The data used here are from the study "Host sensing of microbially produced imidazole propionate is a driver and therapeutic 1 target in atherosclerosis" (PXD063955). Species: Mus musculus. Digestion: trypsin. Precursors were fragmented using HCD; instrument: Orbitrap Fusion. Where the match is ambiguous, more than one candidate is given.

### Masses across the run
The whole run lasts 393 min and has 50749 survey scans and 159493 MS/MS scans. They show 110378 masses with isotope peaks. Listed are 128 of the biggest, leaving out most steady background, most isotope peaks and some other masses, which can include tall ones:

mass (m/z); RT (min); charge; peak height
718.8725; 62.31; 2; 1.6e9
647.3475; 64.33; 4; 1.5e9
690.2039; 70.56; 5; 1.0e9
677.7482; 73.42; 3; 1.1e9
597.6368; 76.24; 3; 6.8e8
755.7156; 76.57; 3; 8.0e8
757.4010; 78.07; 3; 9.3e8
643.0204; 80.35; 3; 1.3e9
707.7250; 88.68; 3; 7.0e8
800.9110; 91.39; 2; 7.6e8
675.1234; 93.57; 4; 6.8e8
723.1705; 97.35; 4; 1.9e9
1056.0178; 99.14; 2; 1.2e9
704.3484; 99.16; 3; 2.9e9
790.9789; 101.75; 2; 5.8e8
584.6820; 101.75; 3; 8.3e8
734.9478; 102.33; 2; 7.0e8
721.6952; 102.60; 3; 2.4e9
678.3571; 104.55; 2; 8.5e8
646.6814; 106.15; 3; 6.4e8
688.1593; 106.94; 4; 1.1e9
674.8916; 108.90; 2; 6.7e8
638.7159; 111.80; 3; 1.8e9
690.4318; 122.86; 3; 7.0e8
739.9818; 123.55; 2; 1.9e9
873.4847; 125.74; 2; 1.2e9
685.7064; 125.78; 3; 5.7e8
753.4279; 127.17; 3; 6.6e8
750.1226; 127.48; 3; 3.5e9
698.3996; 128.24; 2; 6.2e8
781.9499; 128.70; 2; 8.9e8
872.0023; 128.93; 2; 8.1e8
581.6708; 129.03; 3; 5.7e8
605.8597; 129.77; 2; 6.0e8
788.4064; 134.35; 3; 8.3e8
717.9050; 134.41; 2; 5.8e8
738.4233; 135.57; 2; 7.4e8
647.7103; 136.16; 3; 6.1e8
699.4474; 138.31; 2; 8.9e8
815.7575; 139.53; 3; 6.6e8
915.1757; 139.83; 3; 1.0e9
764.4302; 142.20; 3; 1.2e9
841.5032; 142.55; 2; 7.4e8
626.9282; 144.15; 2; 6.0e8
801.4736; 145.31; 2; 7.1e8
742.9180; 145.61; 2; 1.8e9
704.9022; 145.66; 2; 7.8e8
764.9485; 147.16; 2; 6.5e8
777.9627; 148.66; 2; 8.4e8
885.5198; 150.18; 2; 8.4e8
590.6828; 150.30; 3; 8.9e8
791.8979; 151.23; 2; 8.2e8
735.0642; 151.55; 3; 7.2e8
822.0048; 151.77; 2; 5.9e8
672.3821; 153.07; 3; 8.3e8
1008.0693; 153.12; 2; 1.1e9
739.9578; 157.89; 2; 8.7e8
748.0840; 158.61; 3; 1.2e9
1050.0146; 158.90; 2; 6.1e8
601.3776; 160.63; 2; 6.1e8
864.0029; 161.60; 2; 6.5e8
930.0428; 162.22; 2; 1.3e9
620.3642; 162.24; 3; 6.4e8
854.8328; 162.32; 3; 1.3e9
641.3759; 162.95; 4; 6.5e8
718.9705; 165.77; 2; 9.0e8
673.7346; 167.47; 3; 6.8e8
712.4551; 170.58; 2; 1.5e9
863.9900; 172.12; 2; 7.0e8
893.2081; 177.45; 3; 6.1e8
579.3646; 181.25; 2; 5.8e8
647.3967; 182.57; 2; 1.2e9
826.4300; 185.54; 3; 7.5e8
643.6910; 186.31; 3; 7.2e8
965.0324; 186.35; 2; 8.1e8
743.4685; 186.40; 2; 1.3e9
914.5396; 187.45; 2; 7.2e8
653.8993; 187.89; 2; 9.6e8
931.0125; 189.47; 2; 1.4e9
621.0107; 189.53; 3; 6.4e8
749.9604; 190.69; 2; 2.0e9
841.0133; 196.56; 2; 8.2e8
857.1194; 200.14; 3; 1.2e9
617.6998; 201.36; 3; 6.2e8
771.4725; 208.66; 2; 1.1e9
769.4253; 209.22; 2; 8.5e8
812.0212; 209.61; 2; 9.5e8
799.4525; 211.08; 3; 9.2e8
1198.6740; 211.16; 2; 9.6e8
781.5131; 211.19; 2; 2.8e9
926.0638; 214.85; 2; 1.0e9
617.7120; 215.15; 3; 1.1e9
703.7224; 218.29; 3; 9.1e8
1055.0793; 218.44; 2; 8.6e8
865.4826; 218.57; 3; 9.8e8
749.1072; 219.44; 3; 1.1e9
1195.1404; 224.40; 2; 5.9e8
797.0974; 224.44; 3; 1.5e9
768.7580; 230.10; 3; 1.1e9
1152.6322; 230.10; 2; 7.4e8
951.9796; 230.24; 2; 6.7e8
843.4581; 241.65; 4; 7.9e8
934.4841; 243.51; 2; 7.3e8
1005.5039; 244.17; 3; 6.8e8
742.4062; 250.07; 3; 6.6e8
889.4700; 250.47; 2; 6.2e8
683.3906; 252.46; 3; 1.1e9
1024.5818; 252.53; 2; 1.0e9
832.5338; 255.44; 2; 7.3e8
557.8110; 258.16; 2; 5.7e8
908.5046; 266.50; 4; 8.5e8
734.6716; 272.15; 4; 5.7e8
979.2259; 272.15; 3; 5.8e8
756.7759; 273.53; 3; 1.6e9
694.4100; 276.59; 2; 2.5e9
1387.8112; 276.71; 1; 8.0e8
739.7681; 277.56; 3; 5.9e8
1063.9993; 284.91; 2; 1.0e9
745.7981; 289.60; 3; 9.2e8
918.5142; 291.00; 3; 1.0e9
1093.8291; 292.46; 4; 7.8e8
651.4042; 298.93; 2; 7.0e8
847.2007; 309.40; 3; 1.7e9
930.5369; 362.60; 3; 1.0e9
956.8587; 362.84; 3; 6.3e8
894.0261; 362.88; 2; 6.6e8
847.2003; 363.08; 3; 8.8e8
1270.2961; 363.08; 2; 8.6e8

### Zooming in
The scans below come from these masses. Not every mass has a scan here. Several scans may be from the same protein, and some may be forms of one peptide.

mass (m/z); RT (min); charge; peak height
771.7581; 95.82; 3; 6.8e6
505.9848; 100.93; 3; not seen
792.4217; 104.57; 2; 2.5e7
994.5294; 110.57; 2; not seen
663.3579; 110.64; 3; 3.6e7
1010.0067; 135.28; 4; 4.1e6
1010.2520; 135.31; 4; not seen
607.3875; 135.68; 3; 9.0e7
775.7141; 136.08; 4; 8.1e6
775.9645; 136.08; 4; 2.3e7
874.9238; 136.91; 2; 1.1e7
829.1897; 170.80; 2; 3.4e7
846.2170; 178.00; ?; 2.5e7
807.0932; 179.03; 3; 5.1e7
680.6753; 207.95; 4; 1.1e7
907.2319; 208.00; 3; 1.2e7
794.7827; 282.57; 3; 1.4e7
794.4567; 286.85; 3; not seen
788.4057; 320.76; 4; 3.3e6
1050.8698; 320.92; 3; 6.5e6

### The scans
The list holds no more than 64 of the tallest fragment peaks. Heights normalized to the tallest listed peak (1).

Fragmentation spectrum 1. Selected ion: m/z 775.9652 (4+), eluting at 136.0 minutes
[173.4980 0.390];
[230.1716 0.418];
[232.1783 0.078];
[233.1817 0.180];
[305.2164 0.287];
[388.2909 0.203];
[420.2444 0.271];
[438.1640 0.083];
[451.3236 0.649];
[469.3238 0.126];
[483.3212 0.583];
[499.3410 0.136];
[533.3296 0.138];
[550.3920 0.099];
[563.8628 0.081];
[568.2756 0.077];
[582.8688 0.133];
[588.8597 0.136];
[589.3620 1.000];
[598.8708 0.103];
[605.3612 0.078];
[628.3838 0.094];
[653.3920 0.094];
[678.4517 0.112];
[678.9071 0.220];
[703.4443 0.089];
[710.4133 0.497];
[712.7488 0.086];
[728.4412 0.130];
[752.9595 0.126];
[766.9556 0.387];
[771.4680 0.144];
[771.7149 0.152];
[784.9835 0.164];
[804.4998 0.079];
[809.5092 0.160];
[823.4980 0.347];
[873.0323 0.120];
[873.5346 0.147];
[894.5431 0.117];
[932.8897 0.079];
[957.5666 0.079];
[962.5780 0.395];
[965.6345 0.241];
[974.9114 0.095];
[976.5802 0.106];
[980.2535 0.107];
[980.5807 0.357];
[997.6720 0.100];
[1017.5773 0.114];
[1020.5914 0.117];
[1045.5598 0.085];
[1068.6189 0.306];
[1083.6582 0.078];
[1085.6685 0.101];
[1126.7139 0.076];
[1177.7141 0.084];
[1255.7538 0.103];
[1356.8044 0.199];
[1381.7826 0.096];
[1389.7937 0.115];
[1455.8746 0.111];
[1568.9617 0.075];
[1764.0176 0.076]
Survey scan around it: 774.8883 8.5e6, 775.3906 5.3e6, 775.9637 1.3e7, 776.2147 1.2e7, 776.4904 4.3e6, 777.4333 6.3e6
Rank 1: [+304.2071]-DLK[+304.2071]PN[+0.9840]GANILVTEENK[+304.2071]K[+304.2071] (prob. 98%)
Assignments:
m/z 589.36: b5^2+
m/z 451.32: y1
m/z 483.32: b3^2+
m/z 710.41: b8^2+
m/z 962.58: y12^2+
m/z 766.96: b9^2+
m/z 823.50: b10^2+
m/z 1068.62: y14^2+
m/z 305.22: whole tag
m/z 420.24: b1
m/z 965.63: b3
m/z 678.91: y6^2+
m/z 1356.80: y6
m/z 784.98: y8^2+
m/z 771.71: p-NH3^4+
m/z 873.53: b11^2+ 13C
m/z 771.47: p-H2O^4+
m/z 533.33: b2
m/z 499.34: y3^2+
m/z 728.44: y7^2+
m/z 873.03: b11^2+
m/z 894.54: y16^3+
m/z 1455.87: y7
m/z 1255.75: y5
m/z 997.67: y3
m/z 653.39: b7^2+
m/z 628.38: y5^2+
m/z 712.75: y14^3+
m/z 1177.71: b5
m/z 563.86: y4^2+
m/z 568.28: PN[+0.9840]GANI internal
m/z 1126.71: y4
m/z 1568.96: y8

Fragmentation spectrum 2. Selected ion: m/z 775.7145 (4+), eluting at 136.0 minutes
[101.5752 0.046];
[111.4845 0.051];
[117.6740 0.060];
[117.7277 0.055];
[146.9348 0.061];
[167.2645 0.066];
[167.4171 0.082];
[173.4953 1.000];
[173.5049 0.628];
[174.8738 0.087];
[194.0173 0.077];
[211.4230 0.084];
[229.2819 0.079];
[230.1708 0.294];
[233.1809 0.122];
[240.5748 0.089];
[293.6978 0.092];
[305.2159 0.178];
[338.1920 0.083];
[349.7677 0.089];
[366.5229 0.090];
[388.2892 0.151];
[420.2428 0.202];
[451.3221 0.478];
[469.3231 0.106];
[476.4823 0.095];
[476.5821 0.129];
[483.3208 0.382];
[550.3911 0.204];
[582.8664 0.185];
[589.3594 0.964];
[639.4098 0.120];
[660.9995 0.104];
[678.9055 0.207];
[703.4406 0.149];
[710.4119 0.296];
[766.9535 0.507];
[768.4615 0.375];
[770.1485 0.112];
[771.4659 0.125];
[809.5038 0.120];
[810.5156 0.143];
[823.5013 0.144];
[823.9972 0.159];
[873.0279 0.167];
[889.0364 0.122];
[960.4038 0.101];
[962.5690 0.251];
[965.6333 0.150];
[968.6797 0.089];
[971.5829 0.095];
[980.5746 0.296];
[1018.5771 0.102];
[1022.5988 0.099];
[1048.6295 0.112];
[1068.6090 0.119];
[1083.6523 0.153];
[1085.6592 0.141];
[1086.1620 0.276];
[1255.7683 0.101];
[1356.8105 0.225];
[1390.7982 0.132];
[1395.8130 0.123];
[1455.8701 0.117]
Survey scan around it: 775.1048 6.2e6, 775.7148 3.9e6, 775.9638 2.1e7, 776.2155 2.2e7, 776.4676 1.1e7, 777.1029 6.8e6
Relative to scan 1, the neutral mass is about 1.00 Da lighter. Recurring here: scan 1's b3, b3^2+, y1, y5, y6, y6^2+, y7 and y12^2+.
Rank 1: [+304.2071]-DLK[+304.2071]PNGANILVTEENK[+304.2071]K[+304.2071] (prob. 90%)
Assignments:
m/z 451.32: y1
m/z 483.32: b3^2+
m/z 962.57: y12^2+
m/z 1356.81: y6
m/z 678.91: y6^2+
m/z 420.24: b1
m/z 305.22: whole tag
m/z 965.63: b3
m/z 771.47: p-NH3^4+
m/z 1455.87: y7
m/z 1255.77: y5

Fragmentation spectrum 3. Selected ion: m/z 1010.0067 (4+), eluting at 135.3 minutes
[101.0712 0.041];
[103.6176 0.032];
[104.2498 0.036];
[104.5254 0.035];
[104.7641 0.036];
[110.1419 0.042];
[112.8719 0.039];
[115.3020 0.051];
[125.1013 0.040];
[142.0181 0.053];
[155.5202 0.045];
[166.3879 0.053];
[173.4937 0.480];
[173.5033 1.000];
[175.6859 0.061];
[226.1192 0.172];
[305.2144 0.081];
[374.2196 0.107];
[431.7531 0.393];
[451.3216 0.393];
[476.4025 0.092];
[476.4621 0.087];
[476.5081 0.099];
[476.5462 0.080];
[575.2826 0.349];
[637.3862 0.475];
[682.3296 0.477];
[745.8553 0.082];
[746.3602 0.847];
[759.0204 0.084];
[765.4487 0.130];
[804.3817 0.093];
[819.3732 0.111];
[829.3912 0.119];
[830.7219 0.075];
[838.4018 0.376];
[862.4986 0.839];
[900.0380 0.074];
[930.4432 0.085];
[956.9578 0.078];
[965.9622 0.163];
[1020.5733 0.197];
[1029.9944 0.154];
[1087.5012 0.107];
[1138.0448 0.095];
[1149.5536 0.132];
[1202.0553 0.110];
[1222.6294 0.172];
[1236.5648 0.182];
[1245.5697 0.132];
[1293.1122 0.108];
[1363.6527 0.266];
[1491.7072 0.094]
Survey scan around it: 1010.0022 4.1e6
Rank 1: [+304.2071]-REESPMDVDQPSPSAQDTQSIVISDGTPQGEK[+304.2071] (prob. 99%)
Assignments:
m/z 746.36: b10^2+
m/z 862.50: y5
m/z 682.33: b9^2+
m/z 637.39: y3
m/z 431.75: y5^2+
m/z 451.32: y1
m/z 838.40: b12^2+
m/z 575.28: b7^2+
m/z 1363.65: b9
m/z 1020.57: y7
m/z 1236.56: b20-H2O^2+
m/z 226.12: QP internal
m/z 1222.63: y9
m/z 965.96: b15^2+
m/z 1029.99: b16^2+
m/z 1245.57: b20^2+
m/z 1149.55: b7
m/z 765.45: y4
m/z 829.39: b12-H2O^2+
m/z 1202.06: b19^2+
m/z 1293.11: b21-H2O^2+
m/z 1087.50: b17^2+
m/z 374.22: y4-H2O^2+
m/z 1491.71: b10
m/z 930.44: b14^2+
m/z 305.21: whole tag
m/z 956.96: b15-H2O^2+
m/z 101.07: Q immonium

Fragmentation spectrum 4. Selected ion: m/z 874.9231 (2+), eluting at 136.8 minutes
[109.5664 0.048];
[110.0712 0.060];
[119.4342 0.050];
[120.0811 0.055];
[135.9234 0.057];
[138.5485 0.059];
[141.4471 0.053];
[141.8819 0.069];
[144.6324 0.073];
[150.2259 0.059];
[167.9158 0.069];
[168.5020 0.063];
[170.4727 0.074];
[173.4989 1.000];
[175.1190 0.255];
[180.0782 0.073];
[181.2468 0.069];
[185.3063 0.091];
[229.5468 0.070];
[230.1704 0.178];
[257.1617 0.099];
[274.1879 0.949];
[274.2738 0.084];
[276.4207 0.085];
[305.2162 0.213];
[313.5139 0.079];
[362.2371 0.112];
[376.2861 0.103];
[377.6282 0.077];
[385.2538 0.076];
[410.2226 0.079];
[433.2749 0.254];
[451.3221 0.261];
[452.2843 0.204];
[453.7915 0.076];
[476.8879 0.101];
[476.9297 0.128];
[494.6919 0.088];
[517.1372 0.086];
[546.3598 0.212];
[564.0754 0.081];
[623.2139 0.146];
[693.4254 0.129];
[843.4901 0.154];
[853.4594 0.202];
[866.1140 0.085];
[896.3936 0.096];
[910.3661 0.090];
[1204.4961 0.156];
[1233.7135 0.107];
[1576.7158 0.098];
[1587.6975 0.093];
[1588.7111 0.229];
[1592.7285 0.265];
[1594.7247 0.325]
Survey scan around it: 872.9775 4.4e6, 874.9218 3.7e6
Rank 1: [+304.2071]-GAIFC[+57.0215]PSC[+57.0215]YDVR (prob. 99%)
Assignments:
m/z 274.19: y2
m/z 175.12: y1
m/z 433.27: b2
m/z 305.22: whole tag
m/z 546.36: b3
m/z 853.46: b5
m/z 623.21: PSC[+57.0215]YD internal
m/z 693.43: b4
m/z 362.24: b1
m/z 257.16: y2-NH3
m/z 896.39: y7
m/z 120.08: F immonium

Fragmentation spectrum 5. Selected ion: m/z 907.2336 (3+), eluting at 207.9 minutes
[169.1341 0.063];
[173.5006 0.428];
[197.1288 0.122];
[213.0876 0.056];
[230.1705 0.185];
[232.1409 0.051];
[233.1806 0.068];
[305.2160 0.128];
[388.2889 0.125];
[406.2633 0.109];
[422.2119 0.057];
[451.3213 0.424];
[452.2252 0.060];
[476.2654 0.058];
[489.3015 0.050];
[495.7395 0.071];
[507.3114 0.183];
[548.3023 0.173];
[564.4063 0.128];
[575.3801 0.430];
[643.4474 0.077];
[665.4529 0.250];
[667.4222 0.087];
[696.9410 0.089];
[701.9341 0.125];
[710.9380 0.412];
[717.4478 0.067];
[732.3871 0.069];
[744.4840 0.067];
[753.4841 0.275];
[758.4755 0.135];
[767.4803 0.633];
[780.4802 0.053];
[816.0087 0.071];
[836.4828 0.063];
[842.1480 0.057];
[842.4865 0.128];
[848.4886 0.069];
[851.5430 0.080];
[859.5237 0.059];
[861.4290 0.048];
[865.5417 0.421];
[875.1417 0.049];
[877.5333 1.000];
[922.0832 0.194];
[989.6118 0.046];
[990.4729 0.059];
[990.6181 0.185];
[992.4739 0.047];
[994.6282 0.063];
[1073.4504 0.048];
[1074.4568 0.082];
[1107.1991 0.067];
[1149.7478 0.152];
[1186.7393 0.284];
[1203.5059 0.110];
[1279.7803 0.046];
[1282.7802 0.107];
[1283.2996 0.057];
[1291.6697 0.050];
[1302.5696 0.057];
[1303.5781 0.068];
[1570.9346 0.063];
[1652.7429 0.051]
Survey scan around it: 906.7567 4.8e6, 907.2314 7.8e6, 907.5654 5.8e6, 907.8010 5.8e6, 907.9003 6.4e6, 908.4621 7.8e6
Rank 1: [+304.2071]-TTPLK[+304.2071]PSSLPVIPDTIK[+304.2071] (prob. 99%)
Assignments:
m/z 877.53: y5
m/z 767.48: b9^2+
m/z 575.38: b5^2+
m/z 451.32: y1
m/z 865.54: b11^2+
m/z 710.94: b8^2+
m/z 1186.74: y8
m/z 665.45: y3
m/z 922.08: b12^2+
m/z 990.62: y6
m/z 507.31: b2
m/z 1149.75: b5
m/z 758.48: b9-H2O^2+
m/z 305.22: whole tag
m/z 564.41: y2
m/z 701.93: b8-H2O^2+
m/z 197.13: PV internal
m/z 406.26: b1
m/z 667.42: b7^2+
m/z 643.45: PLK[+304.2071] internal
m/z 816.01: b10^2+
m/z 717.45: b4
m/z 1107.20: y15^2+
m/z 169.13: PV-CO internal
m/z 1570.93: y12
m/z 859.52: y5-H2O
m/z 213.09: PD internal
m/z 780.48: y4
m/z 489.30: b2-H2O
Likely also present: [+304.2071]-ENPSEEAQNLVEFTDEEGYGR (3+, m/z 906.42): y2 232.14, y4 452.23, b2 548.30, b4 732.39, b5 861.43, b6 990.47, y9 1073.45

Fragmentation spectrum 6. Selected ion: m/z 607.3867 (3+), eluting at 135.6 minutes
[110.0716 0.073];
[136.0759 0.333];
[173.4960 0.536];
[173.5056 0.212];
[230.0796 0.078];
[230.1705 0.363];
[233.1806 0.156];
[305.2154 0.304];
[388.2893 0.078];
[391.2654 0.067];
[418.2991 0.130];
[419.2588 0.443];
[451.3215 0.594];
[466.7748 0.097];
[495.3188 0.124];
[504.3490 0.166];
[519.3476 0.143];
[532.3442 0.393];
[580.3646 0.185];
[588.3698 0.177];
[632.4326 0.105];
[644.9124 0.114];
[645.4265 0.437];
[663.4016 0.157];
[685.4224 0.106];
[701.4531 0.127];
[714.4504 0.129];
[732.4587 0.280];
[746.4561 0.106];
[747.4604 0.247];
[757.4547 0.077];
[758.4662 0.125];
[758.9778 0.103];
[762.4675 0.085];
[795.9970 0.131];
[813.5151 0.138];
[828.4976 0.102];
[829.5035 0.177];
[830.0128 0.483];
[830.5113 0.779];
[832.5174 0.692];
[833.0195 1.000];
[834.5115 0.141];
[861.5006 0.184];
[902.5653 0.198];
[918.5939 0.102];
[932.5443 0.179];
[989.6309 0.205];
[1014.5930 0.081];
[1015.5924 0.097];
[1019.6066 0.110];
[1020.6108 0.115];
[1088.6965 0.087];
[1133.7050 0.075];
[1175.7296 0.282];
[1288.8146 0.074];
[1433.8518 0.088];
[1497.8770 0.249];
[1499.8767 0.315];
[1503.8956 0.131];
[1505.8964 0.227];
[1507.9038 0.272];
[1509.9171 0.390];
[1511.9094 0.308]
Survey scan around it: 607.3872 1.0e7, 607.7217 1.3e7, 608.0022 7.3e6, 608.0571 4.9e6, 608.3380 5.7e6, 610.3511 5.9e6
Rank 1: [+304.2071]-LGGLSISPAGIVK[+304.2071] (prob. 85%)
Assignments:
m/z 451.32: y1
m/z 645.43: b4
m/z 532.34: b3
m/z 305.22: whole tag
m/z 1175.73: y9
m/z 732.46: b5
m/z 588.37: y9^2+
m/z 504.35: a3
m/z 418.30: b1
m/z 714.45: b5-H2O
m/z 644.91: y10^2+
m/z 1088.70: y8
m/z 1288.81: y10

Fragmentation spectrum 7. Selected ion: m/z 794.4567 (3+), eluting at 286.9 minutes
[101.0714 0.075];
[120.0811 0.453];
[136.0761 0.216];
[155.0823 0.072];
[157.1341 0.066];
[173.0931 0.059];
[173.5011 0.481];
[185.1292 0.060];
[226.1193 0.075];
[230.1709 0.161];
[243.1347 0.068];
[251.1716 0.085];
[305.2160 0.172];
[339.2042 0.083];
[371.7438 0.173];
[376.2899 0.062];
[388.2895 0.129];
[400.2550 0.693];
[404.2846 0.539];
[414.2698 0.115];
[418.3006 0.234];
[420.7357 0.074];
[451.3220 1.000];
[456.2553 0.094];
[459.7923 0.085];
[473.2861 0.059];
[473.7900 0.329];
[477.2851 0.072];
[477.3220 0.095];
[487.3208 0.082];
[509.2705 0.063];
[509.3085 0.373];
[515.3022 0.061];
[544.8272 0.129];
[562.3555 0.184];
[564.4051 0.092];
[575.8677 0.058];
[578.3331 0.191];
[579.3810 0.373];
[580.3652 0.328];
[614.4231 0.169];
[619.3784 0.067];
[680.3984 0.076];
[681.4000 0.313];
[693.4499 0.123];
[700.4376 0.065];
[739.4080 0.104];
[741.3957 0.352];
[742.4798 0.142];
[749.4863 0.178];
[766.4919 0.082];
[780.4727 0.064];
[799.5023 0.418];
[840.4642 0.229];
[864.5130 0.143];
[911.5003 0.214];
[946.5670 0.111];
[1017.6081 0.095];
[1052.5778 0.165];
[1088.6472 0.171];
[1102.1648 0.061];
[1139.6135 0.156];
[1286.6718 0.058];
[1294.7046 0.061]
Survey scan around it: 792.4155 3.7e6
Rank 1: [+304.2071]-VPLQGFAALEGMNGIQK[+304.2071] (prob. 99%)
Assignments:
m/z 451.32: y1
m/z 404.28: b1
m/z 120.08: F immonium
m/z 799.50: b5
m/z 579.38: y2
m/z 562.36: y2-NH3
m/z 749.49: y4
m/z 305.22: whole tag
m/z 1088.65: b8
m/z 614.42: b3
m/z 742.48: b4
m/z 946.57: b6
m/z 1017.61: b7
m/z 339.20: PLQ internal
m/z 101.07: Q immonium
m/z 376.29: a1

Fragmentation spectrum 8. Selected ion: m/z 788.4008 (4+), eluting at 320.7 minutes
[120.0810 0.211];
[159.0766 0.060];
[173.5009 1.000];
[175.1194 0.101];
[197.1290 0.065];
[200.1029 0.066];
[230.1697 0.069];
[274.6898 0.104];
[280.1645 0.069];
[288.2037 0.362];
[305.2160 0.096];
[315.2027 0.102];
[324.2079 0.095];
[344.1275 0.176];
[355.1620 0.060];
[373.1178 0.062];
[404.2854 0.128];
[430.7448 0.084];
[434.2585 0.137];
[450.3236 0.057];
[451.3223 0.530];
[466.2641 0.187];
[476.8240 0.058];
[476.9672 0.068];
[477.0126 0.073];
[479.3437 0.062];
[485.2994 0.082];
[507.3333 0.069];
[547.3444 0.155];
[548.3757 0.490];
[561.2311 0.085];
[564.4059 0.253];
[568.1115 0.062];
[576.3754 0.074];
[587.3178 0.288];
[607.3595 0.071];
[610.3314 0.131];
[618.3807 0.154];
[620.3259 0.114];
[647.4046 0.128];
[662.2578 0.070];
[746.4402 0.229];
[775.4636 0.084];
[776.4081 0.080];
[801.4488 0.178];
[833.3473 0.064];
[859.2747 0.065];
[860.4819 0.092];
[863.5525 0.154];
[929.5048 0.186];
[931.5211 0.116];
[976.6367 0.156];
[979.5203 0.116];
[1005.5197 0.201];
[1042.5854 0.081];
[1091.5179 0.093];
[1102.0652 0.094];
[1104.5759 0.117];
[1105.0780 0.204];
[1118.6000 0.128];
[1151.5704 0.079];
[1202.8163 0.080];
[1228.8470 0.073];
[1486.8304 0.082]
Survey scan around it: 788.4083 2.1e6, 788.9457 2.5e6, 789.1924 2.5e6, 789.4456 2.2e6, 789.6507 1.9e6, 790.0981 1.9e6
Rank 1: [+304.2071]-ELAQNASSDTPMDPVTFIQTLPSDLR (prob. 99%)
Assignments:
m/z 288.20: y2
m/z 587.32: y5
m/z 746.44: b4
m/z 120.08: F immonium
m/z 929.50: y8
m/z 801.45: y7
m/z 344.13: PMD internal
m/z 547.34: b2
m/z 618.38: b3
m/z 434.26: b1
m/z 931.52: b6
m/z 175.12: y1
m/z 305.22: whole tag
m/z 860.48: b5
m/z 1486.83: y13
m/z 1042.59: y9
Likely also present: [+304.2071]-VATAQDDITGDGTTSNVLIIGELLK[+304.2071] (4+, m/z 788.94): y1 451.32, y2 564.41, b4 647.40, b5 775.46, y5 863.55, y6 976.64, b7 1005.52, b8 1118.60

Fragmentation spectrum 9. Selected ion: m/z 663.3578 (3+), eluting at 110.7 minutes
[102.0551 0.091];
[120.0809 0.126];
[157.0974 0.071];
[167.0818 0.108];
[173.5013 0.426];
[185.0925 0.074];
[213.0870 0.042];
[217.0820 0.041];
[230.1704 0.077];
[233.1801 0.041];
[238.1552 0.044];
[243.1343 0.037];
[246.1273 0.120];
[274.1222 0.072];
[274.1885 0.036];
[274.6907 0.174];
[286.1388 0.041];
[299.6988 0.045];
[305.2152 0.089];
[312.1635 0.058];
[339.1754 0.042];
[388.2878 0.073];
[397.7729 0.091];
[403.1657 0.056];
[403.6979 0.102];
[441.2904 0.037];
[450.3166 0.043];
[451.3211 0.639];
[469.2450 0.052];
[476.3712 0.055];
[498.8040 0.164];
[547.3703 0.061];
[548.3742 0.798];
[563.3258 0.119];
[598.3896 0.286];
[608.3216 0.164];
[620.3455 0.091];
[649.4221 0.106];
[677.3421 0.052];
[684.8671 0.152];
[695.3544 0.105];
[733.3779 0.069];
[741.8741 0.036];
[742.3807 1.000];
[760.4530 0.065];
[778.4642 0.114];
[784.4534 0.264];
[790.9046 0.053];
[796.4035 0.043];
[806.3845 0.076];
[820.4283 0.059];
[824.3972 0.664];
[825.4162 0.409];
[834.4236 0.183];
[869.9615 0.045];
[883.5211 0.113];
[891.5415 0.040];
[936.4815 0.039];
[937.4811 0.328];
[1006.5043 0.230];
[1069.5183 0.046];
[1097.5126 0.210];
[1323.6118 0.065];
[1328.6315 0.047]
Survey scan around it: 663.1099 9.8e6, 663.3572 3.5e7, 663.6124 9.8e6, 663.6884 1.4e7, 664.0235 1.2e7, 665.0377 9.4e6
Rank 1: [+304.2071]-SSESELC[+57.0215]IETPK[+304.2071] (prob. 99%)
Assignments:
m/z 548.37: y2
m/z 824.40: b5
m/z 451.32: y1
m/z 937.48: b6
m/z 1097.51: b7
m/z 274.69: y2^2+
m/z 608.32: b3
m/z 778.46: y4
m/z 649.42: y3
m/z 695.35: b4
m/z 102.06: E immonium
m/z 305.22: whole tag
m/z 806.38: b5-H2O
m/z 760.45: y4-H2O
m/z 403.17: ELC[+57.0215] internal
m/z 677.34: b4-H2O
m/z 1069.52: a7
m/z 796.40: a5
m/z 891.54: y5

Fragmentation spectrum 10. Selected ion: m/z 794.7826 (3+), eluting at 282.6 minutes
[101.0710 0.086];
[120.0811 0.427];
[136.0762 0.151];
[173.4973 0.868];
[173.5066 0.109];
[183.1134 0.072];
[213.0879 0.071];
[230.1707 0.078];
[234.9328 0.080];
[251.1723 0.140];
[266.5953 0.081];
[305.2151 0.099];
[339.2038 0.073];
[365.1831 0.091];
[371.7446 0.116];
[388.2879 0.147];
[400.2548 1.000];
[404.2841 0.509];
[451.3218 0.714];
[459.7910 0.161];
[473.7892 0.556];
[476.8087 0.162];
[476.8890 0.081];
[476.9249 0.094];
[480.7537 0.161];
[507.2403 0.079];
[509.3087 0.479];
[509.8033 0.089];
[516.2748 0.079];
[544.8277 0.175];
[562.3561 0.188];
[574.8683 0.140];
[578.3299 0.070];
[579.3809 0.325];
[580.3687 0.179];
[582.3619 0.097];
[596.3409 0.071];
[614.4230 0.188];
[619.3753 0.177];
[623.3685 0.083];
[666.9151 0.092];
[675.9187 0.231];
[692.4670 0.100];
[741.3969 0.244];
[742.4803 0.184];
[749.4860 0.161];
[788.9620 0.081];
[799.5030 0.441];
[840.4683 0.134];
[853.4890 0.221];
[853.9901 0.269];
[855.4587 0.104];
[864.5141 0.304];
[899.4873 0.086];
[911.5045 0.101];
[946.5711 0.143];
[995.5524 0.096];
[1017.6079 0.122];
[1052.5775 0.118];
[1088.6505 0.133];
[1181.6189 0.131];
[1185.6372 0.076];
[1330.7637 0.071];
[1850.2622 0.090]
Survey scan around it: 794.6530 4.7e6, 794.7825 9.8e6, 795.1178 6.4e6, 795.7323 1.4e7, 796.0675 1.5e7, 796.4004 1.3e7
Compared with scan 7, this peptide measures about 0.98 Da heavier. Recurring here: scan 7's b4, b5, b6, b7, b8, y1, y2 and y4.
Rank 1: [+304.2071]-VPLQGFAALEGMN[+0.9840]GIQK[+304.2071] (prob. 99%)
Assignments:
m/z 451.32: y1
m/z 404.28: b1
m/z 799.50: b5
m/z 120.08: F immonium
m/z 579.38: y2
m/z 864.51: y5
m/z 562.36: y2-NH3
m/z 614.42: b3
m/z 742.48: b4
m/z 749.49: y4
m/z 946.57: b6
m/z 1088.65: b8
m/z 1181.62: y8
m/z 1017.61: b7
m/z 1052.58: y7
m/z 692.47: y3
m/z 305.22: whole tag
m/z 995.55: y6
m/z 101.07: Q immonium
m/z 339.20: PLQ internal
m/z 1330.76: b10

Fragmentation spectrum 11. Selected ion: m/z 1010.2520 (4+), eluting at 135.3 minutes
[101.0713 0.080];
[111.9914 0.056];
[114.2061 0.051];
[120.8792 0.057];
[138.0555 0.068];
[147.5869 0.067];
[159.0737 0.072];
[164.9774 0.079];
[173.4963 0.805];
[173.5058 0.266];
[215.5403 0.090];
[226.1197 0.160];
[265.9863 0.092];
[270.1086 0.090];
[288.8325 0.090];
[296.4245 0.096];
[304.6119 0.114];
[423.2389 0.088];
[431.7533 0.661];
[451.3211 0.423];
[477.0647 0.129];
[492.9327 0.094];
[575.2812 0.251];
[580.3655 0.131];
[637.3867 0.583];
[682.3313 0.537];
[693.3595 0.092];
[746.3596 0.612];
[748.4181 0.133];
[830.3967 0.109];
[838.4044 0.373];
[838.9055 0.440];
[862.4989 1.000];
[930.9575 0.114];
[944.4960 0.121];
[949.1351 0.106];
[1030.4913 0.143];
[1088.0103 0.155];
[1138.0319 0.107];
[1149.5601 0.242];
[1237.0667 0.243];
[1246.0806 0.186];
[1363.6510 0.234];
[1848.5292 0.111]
Against scan 3, this peptide measures about 0.98 Da heavier. The peaks in common include that scan's b9, b9^2+, b10^2+, b12^2+, y1, y3, y5 and y5^2+. Shifted by that mass, divided by the ion's charge: that scan's b16^2+ to 1030.49, b17^2+ to 1088.01, b20^2+ to 1246.08.
Rank 1: [+304.2071]-REESPMDVDQPSPSAQ[+0.9840]DTQSIVISDGTPQGEK[+304.2071] (prob. 65%); else [+304.2071]-REESPMDVDQPSPSAQDTQSIVISDGTPQGEK[+304.2071] as its M+1 isotope (prob. 15%)
The extra dalton could be deamidation or an isotope peak.
Assignments, taking the likeliest candidate:
m/z 862.50: y5
m/z 431.75: y5^2+
m/z 746.36: b10^2+
m/z 637.39: y3
m/z 682.33: b9^2+
m/z 838.91: b12^2+ 13C
m/z 451.32: y1
m/z 838.40: b12^2+
m/z 575.28: b7^2+
m/z 1237.07: b20-H2O^2+
m/z 1149.56: b7
m/z 1363.65: b9
m/z 1246.08: b20^2+
m/z 226.12: QP internal
m/z 1088.01: b17^2+
m/z 1030.49: b16^2+
m/z 748.42: y4-NH3
m/z 580.37: y2
m/z 423.24: y5-NH3^2+
m/z 101.07: Q immonium

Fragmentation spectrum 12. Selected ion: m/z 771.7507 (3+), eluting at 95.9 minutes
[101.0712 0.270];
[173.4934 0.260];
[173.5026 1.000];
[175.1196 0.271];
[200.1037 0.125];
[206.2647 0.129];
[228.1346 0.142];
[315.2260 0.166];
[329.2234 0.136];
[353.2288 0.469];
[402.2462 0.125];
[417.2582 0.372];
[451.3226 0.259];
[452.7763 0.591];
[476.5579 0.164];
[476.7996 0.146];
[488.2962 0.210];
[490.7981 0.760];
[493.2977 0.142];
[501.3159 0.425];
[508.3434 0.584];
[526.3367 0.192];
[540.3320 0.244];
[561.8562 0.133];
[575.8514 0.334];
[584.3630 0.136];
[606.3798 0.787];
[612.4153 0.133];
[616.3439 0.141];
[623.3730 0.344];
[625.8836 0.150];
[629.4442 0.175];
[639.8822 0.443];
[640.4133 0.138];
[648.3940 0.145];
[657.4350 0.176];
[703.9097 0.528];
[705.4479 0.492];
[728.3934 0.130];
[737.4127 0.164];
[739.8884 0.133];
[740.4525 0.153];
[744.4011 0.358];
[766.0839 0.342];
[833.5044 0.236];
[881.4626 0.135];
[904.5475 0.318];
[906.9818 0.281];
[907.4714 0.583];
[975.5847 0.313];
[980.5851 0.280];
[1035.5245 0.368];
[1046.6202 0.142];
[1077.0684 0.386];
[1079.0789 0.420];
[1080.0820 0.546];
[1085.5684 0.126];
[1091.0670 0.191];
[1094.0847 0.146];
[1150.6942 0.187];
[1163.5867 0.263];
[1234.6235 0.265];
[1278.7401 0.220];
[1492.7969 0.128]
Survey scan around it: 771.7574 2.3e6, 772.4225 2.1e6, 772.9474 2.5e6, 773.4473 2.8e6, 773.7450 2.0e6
Rank 1: [+304.2071]-TSIVQAAAGGGTGGGSNN[+0.9840]GK[+304.2071] (prob. 99%)
Assignments:
m/z 606.38: b3
m/z 508.34: y2
m/z 705.45: b4
m/z 623.37: y3
m/z 766.08: p-NH3^3+
m/z 904.55: b6
m/z 975.58: b7
m/z 101.07: Q immonium
m/z 451.32: y1
m/z 833.50: b5
m/z 737.41: y4
m/z 493.30: b2
m/z 1046.62: b8
m/z 881.46: y6
m/z 200.10: AAG internal

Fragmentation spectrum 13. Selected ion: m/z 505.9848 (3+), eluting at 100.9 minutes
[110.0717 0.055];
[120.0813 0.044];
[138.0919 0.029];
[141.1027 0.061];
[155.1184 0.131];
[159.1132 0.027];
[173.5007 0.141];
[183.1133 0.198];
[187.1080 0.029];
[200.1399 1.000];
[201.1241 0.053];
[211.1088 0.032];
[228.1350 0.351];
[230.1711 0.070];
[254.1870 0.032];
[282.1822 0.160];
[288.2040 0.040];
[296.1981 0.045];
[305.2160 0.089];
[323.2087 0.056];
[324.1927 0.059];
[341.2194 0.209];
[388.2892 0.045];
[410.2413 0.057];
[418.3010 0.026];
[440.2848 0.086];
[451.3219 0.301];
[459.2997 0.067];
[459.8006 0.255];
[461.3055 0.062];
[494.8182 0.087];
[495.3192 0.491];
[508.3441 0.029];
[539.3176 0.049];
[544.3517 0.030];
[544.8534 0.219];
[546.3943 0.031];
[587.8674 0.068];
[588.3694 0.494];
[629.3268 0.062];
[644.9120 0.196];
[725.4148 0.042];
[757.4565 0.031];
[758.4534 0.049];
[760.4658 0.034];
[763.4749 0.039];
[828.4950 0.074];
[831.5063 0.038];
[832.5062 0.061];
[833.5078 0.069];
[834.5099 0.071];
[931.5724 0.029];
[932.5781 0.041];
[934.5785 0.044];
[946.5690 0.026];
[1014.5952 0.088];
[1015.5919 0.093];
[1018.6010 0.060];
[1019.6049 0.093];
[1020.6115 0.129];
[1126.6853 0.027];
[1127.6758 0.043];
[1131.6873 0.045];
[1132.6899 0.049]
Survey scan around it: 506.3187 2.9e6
Rank 1: LGGLSISPAGIVK[+304.2071] (prob. 30%)
Assignments:
m/z 200.14: a3
m/z 588.37: y9^2+
m/z 228.14: b3
m/z 451.32: y1
m/z 544.85: y8^2+
m/z 341.22: b4
m/z 183.11: LS-H2O internal
m/z 644.91: y10^2+
m/z 305.22: whole tag
m/z 410.24: b5-H2O
m/z 323.21: b4-H2O
m/z 201.12: LS internal
m/z 725.41: b8

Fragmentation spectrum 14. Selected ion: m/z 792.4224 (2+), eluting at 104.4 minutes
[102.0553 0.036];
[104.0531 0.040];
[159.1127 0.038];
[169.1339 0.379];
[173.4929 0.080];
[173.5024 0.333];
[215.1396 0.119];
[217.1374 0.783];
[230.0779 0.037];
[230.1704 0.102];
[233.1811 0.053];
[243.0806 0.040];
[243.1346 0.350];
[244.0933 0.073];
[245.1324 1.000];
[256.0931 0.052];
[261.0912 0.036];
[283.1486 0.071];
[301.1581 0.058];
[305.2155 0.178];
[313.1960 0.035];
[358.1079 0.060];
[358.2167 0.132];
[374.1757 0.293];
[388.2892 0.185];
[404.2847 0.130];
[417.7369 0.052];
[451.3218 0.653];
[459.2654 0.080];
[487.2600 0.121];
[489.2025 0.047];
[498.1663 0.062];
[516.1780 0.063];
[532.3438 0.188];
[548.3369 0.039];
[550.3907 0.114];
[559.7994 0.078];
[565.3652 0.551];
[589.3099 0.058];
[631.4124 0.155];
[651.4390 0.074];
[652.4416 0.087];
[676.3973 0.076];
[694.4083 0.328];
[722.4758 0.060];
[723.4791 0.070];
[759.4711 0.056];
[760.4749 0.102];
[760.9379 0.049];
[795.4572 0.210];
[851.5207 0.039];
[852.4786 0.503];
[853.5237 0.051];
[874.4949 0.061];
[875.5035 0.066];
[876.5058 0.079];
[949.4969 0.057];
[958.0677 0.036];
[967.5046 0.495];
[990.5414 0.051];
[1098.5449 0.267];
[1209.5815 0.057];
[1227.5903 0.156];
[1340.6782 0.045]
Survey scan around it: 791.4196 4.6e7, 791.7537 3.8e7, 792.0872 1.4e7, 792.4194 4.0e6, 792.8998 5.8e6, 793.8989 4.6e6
Rank 1: unidentified
Seems to contain ions of: [+304.2071]-VQVQDNEGC[+57.0215]SVEATVK[+304.2071] (3+, m/z 791.09): y1 451.32, b2 532.34, y2 550.39, b3 631.41, y3 651.44, y4 722.48, b4 759.47, y5 851.52, b5 874.49

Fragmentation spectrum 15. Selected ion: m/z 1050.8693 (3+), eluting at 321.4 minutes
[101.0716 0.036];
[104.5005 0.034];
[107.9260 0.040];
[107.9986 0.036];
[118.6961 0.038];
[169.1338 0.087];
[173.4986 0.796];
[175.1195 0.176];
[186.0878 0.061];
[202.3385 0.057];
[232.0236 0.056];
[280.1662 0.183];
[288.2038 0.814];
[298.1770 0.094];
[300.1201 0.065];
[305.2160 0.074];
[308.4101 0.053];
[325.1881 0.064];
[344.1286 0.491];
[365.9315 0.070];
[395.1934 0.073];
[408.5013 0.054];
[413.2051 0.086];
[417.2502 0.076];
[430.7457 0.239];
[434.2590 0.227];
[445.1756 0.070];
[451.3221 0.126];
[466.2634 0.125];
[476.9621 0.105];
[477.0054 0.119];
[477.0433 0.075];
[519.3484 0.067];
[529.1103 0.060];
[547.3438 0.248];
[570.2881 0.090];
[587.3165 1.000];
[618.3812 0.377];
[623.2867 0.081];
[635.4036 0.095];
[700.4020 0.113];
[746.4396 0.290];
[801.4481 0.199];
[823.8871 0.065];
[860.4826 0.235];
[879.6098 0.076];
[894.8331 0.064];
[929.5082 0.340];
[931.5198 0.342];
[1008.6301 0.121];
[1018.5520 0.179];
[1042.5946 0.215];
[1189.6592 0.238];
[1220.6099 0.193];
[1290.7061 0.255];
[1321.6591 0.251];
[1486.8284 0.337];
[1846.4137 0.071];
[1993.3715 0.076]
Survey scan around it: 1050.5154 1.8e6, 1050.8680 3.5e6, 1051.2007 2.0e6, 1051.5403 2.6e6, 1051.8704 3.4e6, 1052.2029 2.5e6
The same neutral mass as scan 8, in a different charge state. Shared peaks include scan 8's b6, y1, y2, y5, y7, y8, y9 and y13.
Rank 1: [+304.2071]-ELAQNASSDTPMDPVTFIQTLPSDLR (prob. 99%)
Assignments:
m/z 587.32: y5
m/z 288.20: y2
m/z 344.13: PMD internal
m/z 618.38: b3
m/z 931.52: b6
m/z 929.51: y8
m/z 1486.83: y13
m/z 746.44: b4
m/z 1290.71: y11
m/z 1321.66: b10
m/z 547.34: b2
m/z 1189.66: y10
m/z 860.48: b5
m/z 434.26: b1
m/z 1042.59: y9
m/z 801.45: y7
m/z 1220.61: b9
m/z 280.17: PVT-H2O internal
m/z 1018.55: b7
m/z 175.12: y1
m/z 700.40: y6
m/z 298.18: PVT internal
m/z 570.29: y5-NH3
m/z 413.21: DPVT internal
m/z 305.22: whole tag
m/z 445.18: DTPM internal
m/z 519.35: a2
m/z 300.12: PSD internal
m/z 186.09: NA internal
m/z 101.07: Q immonium

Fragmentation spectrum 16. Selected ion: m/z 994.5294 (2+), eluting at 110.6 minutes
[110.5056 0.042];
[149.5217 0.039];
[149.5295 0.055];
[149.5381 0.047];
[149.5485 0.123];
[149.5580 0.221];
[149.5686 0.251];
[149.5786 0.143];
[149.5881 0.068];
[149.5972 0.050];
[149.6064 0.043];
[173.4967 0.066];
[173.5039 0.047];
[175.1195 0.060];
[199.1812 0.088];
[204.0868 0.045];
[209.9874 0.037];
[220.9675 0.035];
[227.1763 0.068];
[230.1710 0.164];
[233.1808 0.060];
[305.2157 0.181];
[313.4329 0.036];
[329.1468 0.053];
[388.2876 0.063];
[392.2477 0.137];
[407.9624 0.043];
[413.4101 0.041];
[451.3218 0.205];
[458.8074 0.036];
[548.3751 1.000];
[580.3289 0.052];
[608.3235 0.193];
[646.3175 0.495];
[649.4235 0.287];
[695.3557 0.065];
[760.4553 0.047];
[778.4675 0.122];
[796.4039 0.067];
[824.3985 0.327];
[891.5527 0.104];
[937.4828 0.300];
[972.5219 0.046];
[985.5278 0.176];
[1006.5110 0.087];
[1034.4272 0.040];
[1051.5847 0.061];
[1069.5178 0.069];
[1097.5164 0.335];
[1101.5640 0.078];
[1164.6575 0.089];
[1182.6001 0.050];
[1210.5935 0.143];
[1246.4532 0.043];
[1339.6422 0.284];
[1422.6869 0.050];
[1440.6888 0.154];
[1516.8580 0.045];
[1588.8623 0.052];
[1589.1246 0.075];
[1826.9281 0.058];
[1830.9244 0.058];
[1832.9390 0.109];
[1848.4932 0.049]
Same neutral mass as scan 9, at another charge and at about the same time. Shared peaks include that scan's b5, b6, b7, y1, y2, y3, y4 and y5.
Rank 1: [+304.2071]-SSESELC[+57.0215]IETPK[+304.2071] (prob. 99%)
Assignments:
m/z 548.38: y2
m/z 1097.52: b7
m/z 824.40: b5
m/z 937.48: b6
m/z 649.42: y3
m/z 1339.64: b9
m/z 451.32: y1
m/z 608.32: b3
m/z 305.22: whole tag
m/z 985.53: p-H2O^2+
m/z 1440.69: b10
m/z 1210.59: b8
m/z 392.25: b1
m/z 778.47: y4
m/z 891.55: y5
m/z 1164.66: y7
m/z 1069.52: a7
m/z 796.40: a5
m/z 695.36: b4
m/z 1051.58: y6
m/z 580.33: a3
m/z 1182.60: a8
m/z 1422.69: b10-H2O
m/z 760.46: y4-H2O

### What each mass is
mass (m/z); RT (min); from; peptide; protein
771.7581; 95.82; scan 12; [+304.2071]-TSIVQAAAGGGTGGGSNN[+0.9840]GK[+304.2071]; Pdlim7
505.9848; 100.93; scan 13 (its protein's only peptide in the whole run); LGGLSISPAGIVK[+304.2071] (only a guess); Hdac11, if the peptide is right (rests on one peptide)
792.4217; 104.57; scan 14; unknown; -
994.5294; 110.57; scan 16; [+304.2071]-SSESELC[+57.0215]IETPK[+304.2071]; Huwe1
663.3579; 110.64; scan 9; [+304.2071]-SSESELC[+57.0215]IETPK[+304.2071]; Huwe1
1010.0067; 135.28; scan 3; [+304.2071]-REESPMDVDQPSPSAQDTQSIVISDGTPQGEK[+304.2071]; Huwe1
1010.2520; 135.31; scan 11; [+304.2071]-REESPMDVDQPSPSAQ[+0.9840]DTQSIVISDGTPQGEK[+304.2071] (uncertain); Huwe1, if the peptide is right
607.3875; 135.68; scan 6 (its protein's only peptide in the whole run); [+304.2071]-LGGLSISPAGIVK[+304.2071]; Hdac11 (rests on one peptide)
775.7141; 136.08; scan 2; [+304.2071]-DLK[+304.2071]PNGANILVTEENK[+304.2071]K[+304.2071]; Huwe1
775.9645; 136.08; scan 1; [+304.2071]-DLK[+304.2071]PN[+0.9840]GANILVTEENK[+304.2071]K[+304.2071]; Huwe1
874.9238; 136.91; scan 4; [+304.2071]-GAIFC[+57.0215]PSC[+57.0215]YDVR; Pdlim7
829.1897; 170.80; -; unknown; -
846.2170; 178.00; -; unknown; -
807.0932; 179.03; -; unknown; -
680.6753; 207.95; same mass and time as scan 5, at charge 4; [+304.2071]-TTPLK[+304.2071]PSSLPVIPDTIK[+304.2071]; Huwe1
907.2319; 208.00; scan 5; [+304.2071]-TTPLK[+304.2071]PSSLPVIPDTIK[+304.2071]; Huwe1
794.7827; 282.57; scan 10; [+304.2071]-VPLQGFAALEGMN[+0.9840]GIQK[+304.2071]; Huwe1
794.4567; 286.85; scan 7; [+304.2071]-VPLQGFAALEGMNGIQK[+304.2071]; Huwe1
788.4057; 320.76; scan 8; [+304.2071]-ELAQNASSDTPMDPVTFIQTLPSDLR; Huwe1
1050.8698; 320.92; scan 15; [+304.2071]-ELAQNASSDTPMDPVTFIQTLPSDLR; Huwe1

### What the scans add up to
- Scans 1, 2, 3, 5, 7, 8, 9, 10, 15 and 16: 6 peptides of E3 ubiquitin-protein ligase HUWE1 (Huwe1, Q7TMY8). These scans cover residues 1927-1943, 3045-3070, 3233-3244, 3807-3838, 4191-4207 and 4309-4325 of its 4377 residues. Scan 11 may belong here too.
- Scans 4 and 12: 2 peptides of PDZ and LIM domain protein 7 (Pdlim7, Q3TJD7). These scans cover residues 259-278 and 325-336 of its 457 residues.